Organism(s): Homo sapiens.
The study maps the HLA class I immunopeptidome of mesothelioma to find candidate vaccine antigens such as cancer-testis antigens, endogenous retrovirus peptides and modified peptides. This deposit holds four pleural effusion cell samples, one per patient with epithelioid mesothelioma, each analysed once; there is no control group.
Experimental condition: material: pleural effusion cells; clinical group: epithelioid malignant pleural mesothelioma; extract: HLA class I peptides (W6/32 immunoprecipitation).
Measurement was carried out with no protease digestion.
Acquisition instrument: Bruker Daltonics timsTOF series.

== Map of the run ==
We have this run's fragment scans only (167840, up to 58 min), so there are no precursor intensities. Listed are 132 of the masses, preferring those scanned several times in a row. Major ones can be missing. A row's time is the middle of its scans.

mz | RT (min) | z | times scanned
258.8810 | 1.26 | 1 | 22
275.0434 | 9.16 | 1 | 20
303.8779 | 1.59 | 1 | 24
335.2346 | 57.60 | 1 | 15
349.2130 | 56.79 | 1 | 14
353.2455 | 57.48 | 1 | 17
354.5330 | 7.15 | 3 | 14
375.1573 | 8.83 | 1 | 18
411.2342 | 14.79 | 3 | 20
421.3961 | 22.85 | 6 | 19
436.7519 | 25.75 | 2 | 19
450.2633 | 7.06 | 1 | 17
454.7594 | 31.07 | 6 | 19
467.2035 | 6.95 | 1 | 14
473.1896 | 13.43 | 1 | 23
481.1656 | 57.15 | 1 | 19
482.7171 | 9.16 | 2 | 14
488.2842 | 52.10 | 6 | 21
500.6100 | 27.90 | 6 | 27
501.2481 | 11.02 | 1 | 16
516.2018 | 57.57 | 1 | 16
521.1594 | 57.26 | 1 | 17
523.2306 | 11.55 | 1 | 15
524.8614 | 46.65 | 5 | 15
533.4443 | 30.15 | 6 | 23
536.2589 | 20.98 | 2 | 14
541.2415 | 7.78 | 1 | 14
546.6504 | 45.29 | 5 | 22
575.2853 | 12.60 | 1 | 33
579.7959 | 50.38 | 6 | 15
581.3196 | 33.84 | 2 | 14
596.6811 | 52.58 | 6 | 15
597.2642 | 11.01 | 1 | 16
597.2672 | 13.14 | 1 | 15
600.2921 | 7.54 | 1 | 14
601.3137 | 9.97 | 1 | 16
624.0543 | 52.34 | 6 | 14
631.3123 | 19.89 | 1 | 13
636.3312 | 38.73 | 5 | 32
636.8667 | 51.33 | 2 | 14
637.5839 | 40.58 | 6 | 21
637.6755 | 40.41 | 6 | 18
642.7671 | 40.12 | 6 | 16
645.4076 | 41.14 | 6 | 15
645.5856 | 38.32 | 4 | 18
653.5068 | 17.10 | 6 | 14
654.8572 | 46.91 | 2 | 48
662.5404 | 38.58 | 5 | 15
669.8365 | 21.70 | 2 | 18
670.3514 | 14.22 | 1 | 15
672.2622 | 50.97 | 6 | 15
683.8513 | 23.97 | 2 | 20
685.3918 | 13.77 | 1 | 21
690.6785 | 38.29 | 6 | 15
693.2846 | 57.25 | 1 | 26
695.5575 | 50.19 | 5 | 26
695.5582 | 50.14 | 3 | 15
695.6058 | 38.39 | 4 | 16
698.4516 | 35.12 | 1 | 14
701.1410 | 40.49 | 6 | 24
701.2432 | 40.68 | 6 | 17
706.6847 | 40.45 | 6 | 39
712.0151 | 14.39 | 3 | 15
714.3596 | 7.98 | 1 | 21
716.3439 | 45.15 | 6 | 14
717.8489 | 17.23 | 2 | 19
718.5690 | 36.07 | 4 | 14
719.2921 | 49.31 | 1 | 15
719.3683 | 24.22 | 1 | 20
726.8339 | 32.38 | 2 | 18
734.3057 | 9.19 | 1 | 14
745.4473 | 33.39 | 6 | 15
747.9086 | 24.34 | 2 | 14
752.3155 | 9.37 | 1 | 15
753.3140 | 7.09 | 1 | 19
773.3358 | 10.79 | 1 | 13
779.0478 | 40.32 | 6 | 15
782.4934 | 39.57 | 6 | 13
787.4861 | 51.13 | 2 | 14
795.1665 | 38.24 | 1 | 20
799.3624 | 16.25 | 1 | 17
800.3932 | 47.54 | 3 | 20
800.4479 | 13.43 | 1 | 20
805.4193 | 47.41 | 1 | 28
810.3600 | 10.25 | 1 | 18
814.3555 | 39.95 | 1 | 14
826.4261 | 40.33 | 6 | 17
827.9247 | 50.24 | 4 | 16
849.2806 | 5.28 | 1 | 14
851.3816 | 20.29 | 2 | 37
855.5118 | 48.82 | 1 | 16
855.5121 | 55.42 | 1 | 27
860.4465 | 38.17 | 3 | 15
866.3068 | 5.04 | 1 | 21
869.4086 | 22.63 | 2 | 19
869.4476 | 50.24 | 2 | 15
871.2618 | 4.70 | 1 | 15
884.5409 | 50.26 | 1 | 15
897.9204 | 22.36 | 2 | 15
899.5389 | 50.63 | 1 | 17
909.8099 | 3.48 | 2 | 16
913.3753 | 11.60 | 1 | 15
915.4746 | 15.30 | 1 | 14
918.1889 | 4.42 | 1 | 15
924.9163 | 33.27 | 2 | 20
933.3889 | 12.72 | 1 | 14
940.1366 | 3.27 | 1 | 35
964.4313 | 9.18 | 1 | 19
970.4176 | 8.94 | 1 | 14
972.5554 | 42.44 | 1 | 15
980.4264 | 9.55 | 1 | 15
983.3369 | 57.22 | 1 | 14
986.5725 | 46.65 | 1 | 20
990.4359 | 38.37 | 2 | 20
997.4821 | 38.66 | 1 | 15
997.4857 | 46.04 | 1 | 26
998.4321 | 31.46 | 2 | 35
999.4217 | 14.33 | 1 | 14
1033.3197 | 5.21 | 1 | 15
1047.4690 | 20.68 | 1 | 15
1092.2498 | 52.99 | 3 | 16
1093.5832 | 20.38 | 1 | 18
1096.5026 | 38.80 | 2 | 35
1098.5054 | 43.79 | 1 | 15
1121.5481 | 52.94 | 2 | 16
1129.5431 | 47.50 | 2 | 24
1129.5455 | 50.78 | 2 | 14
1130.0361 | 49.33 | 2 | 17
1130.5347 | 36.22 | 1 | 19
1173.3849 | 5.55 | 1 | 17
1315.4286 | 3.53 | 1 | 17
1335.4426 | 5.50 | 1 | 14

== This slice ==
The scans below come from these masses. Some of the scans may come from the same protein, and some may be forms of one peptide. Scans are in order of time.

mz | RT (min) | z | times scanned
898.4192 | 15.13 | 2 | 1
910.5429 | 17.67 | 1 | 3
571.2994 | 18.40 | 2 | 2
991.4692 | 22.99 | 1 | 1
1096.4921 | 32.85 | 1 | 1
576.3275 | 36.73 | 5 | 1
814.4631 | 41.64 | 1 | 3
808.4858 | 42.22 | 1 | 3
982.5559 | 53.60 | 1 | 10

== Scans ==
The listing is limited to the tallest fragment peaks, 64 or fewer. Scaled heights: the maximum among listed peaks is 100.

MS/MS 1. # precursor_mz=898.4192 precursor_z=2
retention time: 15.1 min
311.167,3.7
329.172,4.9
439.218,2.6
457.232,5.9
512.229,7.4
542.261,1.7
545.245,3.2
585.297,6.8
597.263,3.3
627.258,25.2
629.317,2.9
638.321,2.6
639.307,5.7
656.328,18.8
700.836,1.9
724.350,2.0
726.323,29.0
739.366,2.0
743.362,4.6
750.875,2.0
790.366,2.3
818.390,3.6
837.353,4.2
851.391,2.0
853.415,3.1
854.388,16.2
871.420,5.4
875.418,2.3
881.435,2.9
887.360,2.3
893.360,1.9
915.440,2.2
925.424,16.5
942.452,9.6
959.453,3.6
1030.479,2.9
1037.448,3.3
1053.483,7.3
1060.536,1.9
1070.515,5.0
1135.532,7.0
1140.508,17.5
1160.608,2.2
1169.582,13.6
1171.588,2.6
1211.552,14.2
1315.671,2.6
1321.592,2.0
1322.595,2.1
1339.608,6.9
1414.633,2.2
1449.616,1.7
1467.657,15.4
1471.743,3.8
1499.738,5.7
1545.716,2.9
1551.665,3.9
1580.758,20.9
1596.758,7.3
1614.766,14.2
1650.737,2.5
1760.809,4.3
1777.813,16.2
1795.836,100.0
Peak labels:
| m/z | ion |
|---|---|
| 311.167 | b3-H2O+ |
| 329.172 | b3+ |
| 439.218 | b4-H2O+ |
| 457.232 | b4+ |
| 512.229 | y4+ |
| 585.297 | b5+ |
| 597.263 | y11-H2O++ |
| 627.258 | y5+ |
| 638.321 | b6-H2O+ |
| 639.307 | b6-NH3+ |
| 656.328 | b6+ |
| 726.323 | y6+ |
| 743.362 | b7+ |
| 837.353 | y7-NH3+ |
| 853.415 | b8-H2O+ |
| 854.388 | y7+ |
| 871.420 | b8+ |
| 925.424 | y8+ |
| 942.452 | b9+ |
| 1053.483 | y9+ |
| 1070.515 | b10+ |
| 1140.508 | y10+ |
| 1169.582 | b11+ |
| 1211.552 | y11+ |
| 1321.592 | y12-H2O+ |
| 1322.595 | y12-NH3+ |
| 1339.608 | y12+ |
| 1449.616 | y13-H2O+ |
| 1467.657 | y13+ |
| 1471.743 | a14+ |
| 1499.738 | b14+ |
| 1580.758 | y14+ |
| 1596.758 | b15-H2O+ |
| 1614.766 | b15+ |
| 1795.836 | parent+ |
Candidates, best first:
1) NTLQQASQAQVDKSDY	99%
From: Importin subunit beta-1 (KPNB1, Q14974)

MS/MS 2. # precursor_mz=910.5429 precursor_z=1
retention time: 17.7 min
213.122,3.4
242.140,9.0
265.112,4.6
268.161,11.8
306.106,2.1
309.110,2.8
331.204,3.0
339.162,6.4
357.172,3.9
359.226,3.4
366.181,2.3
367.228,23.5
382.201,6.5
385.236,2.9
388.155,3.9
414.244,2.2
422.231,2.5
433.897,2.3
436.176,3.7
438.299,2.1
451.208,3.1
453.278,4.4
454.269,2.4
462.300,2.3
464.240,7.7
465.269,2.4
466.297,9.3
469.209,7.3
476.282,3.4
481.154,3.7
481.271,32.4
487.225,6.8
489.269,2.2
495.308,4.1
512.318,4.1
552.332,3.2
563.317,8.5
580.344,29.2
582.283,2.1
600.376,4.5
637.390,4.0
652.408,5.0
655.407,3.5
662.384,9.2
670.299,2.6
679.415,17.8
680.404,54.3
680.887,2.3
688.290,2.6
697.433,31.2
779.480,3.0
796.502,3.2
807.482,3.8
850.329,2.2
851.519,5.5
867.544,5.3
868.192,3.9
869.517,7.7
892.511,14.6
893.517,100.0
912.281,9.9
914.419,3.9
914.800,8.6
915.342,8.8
Peak labels:
| m/z | ion |
|---|---|
| 268.161 | int. VPA |
| 331.204 | y3+ |
| 367.228 | int. VPAV |
| 382.201 | b4+ |
| 453.278 | a5+ |
| 464.240 | b5-NH3+ |
| 466.297 | int. PAVVV |
| 481.271 | b5+ |
| 512.318 | y5-NH3+ |
| 563.317 | b6-NH3+ |
| 580.344 | b6+ |
| 600.376 | y6+ |
| 662.384 | b7-NH3+ |
| 679.415 | b7+ |
| 680.404 | y7-NH3+ |
| 697.433 | y7+ |
| 779.480 | y8-NH3+ |
| 796.502 | y8+ |
| 892.511 | parent-H2O+ |
| 893.517 | parent-NH3+ |
Candidates, best first:
1) NVPAVVVGR	80%
2) NVPRLVNV	20%
From: Mannose-P-dolichol utilization defect 1 protein (MPDU1, O75352), if the peptide is right

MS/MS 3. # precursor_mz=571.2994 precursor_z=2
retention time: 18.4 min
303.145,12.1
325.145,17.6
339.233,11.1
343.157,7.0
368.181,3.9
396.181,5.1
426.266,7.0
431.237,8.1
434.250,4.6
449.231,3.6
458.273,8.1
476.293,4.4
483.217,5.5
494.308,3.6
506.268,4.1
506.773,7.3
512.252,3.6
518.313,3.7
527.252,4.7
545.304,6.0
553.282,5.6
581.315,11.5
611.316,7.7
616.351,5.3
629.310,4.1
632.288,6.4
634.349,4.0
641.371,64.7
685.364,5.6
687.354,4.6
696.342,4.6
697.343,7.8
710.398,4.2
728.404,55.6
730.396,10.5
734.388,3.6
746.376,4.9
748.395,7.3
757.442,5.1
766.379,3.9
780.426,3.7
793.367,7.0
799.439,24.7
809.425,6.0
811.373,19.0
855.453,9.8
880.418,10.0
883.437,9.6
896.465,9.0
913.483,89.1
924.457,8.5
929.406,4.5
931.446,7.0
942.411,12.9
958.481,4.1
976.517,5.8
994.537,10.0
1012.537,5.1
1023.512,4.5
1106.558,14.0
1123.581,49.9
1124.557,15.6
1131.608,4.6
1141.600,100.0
Peak labels:
| m/z | ion |
|---|---|
| 303.145 | y2+ |
| 325.145 | b3-H2O+ |
| 339.233 | int. PLK |
| 343.157 | b3+ |
| 396.181 | b4-H2O+ |
| 426.266 | int. SPLK |
| 431.237 | y3+ |
| 476.293 | int. PLKH |
| 483.217 | b5-H2O+ |
| 506.773 | y9++ |
| 641.371 | y5+ |
| 710.398 | y6-H2O+ |
| 728.404 | y6+ |
| 799.439 | y7+ |
| 896.465 | y8-NH3+ |
| 913.483 | y8+ |
| 976.517 | b9+ |
| 994.537 | y9-H2O+ |
| 1012.537 | y9+ |
| 1141.600 | parent+ |
Candidates, best first:
1) EVNASPLKHF	99%
From: Mitofusin-2 (MFN2, O95140)

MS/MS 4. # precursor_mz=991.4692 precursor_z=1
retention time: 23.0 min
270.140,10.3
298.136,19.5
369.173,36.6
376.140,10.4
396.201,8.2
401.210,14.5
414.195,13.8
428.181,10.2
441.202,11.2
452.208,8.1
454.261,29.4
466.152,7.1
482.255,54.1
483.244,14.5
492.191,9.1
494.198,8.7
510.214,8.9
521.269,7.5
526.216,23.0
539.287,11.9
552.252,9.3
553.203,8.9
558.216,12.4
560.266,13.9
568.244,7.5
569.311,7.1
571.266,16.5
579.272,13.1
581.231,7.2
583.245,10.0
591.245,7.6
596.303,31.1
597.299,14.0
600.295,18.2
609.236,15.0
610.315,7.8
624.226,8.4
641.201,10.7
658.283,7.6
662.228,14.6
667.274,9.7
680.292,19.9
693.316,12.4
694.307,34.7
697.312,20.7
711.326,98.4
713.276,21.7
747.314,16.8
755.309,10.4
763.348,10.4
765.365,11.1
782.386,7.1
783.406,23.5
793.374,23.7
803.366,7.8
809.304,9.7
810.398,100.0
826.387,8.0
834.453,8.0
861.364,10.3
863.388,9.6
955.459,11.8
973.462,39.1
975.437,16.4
Peak labels:
| m/z | ion |
|---|---|
| 270.140 | a3+ |
| 298.136 | b3+ |
| 369.173 | b4+ |
| 414.195 | int. AIND |
| 454.261 | a5+ |
| 482.255 | b5+ |
| 510.214 | y4+ |
| 579.272 | b6-NH3+ |
| 596.303 | b6+ |
| 597.299 | b6+ M+1 |
| 693.316 | b7-H2O+ |
| 694.307 | b7-NH3+ |
| 711.326 | b7+ |
| 765.365 | y7+ |
| 782.386 | a8+ |
| 793.374 | b8-NH3+ |
| 810.398 | b8+ |
| 973.462 | parent-H2O+ |
Candidates, best first:
1) PEAAINDVY	99%
From: Importin subunit beta-1 (KPNB1, Q14974)

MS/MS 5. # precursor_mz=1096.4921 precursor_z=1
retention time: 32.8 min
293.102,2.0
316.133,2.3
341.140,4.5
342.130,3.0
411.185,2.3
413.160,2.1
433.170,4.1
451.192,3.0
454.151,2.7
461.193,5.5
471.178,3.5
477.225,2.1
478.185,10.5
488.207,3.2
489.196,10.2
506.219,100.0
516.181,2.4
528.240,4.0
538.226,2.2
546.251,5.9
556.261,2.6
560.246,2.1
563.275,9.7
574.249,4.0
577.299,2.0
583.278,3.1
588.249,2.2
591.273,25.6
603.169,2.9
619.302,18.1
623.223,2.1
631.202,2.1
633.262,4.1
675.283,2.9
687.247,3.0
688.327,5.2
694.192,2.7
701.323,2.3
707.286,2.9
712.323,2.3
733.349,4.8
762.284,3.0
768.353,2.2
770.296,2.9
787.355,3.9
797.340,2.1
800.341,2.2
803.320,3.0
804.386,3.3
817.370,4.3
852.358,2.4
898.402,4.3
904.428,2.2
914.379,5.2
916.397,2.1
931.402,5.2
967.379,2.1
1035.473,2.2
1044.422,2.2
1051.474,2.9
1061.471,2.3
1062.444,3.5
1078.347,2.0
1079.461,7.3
Peak labels:
| m/z | ion |
|---|---|
| 293.102 | b2+ |
| 341.140 | int. PEN |
| 478.185 | b4+ |
| 488.207 | y4-H2O+ |
| 489.196 | y4-NH3+ |
| 506.219 | y4+ |
| 563.275 | a5+ |
| 574.249 | b5-NH3+ |
| 591.273 | b5+ |
| 619.302 | y5+ |
| 688.327 | b6+ |
| 733.349 | y6+ |
| 787.355 | y7-NH3+ |
| 800.341 | b7-NH3+ |
| 804.386 | y7+ |
| 817.370 | b7+ |
| 914.379 | b8-NH3+ |
| 916.397 | y8-NH3+ |
| 931.402 | b8+ |
| 1079.461 | parent-NH3+ |
Candidates, best first:
1) YEANLPENF	99%
From: Stromal membrane-associated protein 1 (SMAP1, Q8IYB5)

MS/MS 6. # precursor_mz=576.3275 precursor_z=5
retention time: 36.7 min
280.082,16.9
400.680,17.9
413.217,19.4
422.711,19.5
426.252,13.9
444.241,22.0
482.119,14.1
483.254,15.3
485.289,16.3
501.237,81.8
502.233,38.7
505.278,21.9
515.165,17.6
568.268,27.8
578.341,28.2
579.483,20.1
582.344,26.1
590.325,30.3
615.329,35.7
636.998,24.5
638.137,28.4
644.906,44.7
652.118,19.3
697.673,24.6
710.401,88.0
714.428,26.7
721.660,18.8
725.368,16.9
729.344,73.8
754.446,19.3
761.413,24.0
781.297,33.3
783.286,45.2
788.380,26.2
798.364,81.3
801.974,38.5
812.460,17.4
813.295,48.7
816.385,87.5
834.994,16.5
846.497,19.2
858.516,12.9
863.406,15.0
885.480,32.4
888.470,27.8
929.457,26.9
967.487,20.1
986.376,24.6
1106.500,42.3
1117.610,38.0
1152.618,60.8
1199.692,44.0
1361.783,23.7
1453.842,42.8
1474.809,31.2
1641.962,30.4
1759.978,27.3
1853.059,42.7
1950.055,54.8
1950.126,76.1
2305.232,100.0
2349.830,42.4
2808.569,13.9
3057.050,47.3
Peak labels: none
Candidates, best first: unidentified

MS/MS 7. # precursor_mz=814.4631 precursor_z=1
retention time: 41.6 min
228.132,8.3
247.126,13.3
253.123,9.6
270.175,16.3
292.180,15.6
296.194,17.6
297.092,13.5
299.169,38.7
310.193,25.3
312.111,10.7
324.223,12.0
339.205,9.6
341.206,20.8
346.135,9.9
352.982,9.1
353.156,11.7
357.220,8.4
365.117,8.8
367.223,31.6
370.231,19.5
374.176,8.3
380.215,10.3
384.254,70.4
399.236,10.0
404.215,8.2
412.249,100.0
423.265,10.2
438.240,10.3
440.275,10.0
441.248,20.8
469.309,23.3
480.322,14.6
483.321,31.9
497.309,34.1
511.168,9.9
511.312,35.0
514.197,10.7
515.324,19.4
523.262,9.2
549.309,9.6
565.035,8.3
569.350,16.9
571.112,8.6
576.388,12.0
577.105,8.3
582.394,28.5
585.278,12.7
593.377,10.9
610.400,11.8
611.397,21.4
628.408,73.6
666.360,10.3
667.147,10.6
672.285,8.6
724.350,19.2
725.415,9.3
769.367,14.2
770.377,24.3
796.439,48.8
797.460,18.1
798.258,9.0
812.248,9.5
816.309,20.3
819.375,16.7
Peak labels:
| m/z | ion |
|---|---|
| 228.132 | int. AVG |
| 247.126 | y2+ |
| 299.169 | b4+ |
| 384.254 | a5+ |
| 412.249 | b5+ |
| 511.312 | b6+ |
| 725.415 | y8-H2O+ |
| 796.439 | parent-H2O+ |
| 797.460 | parent-NH3+ |
Candidates, best first:
1) AAVGLVGDL	85%
2) IGAGLVDVA	15%
From: Importin subunit beta-1 (KPNB1, Q14974)

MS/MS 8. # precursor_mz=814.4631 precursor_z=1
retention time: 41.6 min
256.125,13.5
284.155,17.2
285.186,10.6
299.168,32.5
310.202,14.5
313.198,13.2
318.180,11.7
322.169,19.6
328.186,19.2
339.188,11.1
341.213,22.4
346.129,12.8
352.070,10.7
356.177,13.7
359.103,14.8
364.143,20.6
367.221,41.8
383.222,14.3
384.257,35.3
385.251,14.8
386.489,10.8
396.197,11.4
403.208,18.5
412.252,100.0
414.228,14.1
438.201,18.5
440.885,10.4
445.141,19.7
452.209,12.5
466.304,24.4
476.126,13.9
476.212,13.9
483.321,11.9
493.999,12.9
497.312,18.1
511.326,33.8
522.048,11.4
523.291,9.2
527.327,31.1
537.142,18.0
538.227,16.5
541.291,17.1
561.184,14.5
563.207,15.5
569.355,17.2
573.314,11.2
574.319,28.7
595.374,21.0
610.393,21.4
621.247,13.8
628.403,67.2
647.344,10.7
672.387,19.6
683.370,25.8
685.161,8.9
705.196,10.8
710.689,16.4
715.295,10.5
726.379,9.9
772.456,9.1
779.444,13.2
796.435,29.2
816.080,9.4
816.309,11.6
Peak labels:
| m/z | ion |
|---|---|
| 299.168 | b4+ |
| 341.213 | int. AVGL |
| 384.257 | a5+ |
| 403.208 | y4+ |
| 412.252 | b5+ |
| 483.321 | a6+ |
| 511.326 | b6+ |
| 573.314 | y6+ |
| 672.387 | y7+ |
| 683.370 | b8+ |
| 796.435 | parent-H2O+ |
Candidates, best first:
1) AAVGLVGDL	95%
From: Importin subunit beta-1 (KPNB1, Q14974)

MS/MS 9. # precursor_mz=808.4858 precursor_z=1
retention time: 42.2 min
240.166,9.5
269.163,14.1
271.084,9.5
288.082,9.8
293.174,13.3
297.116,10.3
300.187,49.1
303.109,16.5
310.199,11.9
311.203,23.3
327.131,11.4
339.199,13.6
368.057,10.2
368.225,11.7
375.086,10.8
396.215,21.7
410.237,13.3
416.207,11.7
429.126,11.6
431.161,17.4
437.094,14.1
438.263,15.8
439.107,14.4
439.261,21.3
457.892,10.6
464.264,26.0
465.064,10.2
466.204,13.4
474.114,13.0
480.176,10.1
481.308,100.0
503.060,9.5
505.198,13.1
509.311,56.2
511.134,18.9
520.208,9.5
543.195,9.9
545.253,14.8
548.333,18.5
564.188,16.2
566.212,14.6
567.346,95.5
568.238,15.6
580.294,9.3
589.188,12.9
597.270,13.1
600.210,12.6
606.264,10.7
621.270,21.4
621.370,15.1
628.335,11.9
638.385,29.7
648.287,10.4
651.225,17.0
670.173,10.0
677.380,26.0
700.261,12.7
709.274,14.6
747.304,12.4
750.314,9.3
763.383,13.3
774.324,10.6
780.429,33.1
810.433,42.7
Peak labels:
| m/z | ion |
|---|---|
| 300.187 | y3+ |
| 311.203 | a4+ |
| 339.199 | b4+ |
| 368.225 | a5+ |
| 396.215 | b5+ |
| 481.308 | a6+ |
| 509.311 | b6+ |
| 567.346 | y6+ |
| 638.385 | y7+ |
| 677.380 | b8+ |
Candidates, best first:
1) AVAPGIPAL	90%
From: Protein FAM118A (FAM118A, Q9NWS6)

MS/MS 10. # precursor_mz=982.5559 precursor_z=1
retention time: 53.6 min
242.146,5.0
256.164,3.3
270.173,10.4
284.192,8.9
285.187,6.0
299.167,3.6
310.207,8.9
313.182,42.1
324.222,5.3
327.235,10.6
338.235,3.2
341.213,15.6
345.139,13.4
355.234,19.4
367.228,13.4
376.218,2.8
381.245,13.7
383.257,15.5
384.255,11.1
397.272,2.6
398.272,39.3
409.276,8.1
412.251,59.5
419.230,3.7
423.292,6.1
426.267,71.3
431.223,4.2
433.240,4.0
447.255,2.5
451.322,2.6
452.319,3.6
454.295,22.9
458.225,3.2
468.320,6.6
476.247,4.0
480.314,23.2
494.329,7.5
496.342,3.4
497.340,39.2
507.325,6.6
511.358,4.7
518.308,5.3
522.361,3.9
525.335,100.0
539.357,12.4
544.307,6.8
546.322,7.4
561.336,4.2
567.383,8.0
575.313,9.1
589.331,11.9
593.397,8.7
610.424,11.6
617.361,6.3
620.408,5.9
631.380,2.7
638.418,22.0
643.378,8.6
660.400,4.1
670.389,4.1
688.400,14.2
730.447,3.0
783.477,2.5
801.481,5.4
Peak labels:
| m/z | ion |
|---|---|
| 242.146 | int. AIG |
| 256.164 | b3+ |
| 284.192 | int. IGL |
| 285.187 | a4+ |
| 313.182 | b4+ |
| 345.139 | y2+ |
| 355.234 | int. AIGL |
| 376.218 | int. VIY |
| 383.257 | int. IGLV |
| 398.272 | a5+ |
| 426.267 | b5+ |
| 458.225 | y3+ |
| 497.340 | a6+ |
| 507.325 | b6-H2O+ |
| 525.335 | b6+ |
| 610.424 | a7+ |
| 620.408 | b7-H2O+ |
| 638.418 | b7+ |
| 783.477 | b8-H2O+ |
| 801.481 | b8+ |
Candidates, best first:
1) AAIGLVIYY	60%
2) AQLLVLYY	40%
From: Translocon-associated protein subunit delta (SSR4, P51571), if the peptide is right

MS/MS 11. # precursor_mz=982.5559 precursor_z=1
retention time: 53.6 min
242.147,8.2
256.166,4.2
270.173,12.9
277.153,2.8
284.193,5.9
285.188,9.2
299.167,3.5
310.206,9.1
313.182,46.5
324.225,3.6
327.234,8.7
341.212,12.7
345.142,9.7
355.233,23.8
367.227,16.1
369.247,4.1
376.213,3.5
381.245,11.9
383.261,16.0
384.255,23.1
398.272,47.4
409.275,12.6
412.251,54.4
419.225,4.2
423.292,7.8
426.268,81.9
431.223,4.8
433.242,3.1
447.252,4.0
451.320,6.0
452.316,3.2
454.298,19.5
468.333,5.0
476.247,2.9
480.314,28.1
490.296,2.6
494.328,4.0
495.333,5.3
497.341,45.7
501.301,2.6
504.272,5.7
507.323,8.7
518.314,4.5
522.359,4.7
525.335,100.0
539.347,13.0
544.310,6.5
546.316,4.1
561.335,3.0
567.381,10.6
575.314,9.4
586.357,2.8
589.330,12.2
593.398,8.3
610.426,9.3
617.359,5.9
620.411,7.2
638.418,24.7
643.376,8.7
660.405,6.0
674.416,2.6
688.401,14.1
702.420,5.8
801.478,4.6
Peak labels:
| m/z | ion |
|---|---|
| 242.147 | int. AIG |
| 256.166 | b3+ |
| 284.193 | int. IGL |
| 285.188 | a4+ |
| 313.182 | b4+ |
| 345.142 | y2+ |
| 355.233 | int. AIGL |
| 383.261 | int. IGLV |
| 398.272 | a5+ |
| 426.268 | b5+ |
| 497.341 | a6+ |
| 507.323 | b6-H2O+ |
| 525.335 | b6+ |
| 610.426 | a7+ |
| 620.411 | b7-H2O+ |
| 638.418 | b7+ |
| 801.478 | b8+ |
Candidates, best first:
1) AAIGLVIYY	50%
2) AQLLVLYY	45%
From: Translocon-associated protein subunit delta (SSR4, P51571), if the peptide is right

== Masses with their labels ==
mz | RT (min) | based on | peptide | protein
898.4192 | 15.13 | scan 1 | NTLQQASQAQVDKSDY | KPNB1
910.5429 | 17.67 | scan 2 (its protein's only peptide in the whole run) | NVPAVVVGR (uncertain) | MPDU1, if the peptide is right (rests on one peptide)
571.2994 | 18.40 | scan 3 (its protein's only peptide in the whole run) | EVNASPLKHF | MFN2 (rests on one peptide)
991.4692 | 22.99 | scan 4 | PEAAINDVY | KPNB1
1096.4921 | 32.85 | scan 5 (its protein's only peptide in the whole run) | YEANLPENF | SMAP1 (rests on one peptide)
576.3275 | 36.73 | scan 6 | not assigned | -
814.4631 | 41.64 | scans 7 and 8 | AAVGLVGDL | KPNB1
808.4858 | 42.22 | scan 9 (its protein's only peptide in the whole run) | AVAPGIPAL | FAM118A (rests on one peptide)
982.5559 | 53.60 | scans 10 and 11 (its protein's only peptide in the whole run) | AAIGLVIYY (uncertain) | SSR4, if the peptide is right (rests on one peptide)

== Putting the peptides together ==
- Scans 1, 4, 7 and 8: 3 peptides of Importin subunit beta-1 (KPNB1, Q14974). These scans cover residues 440-448, 669-677 and 737-752 of its 876 residues.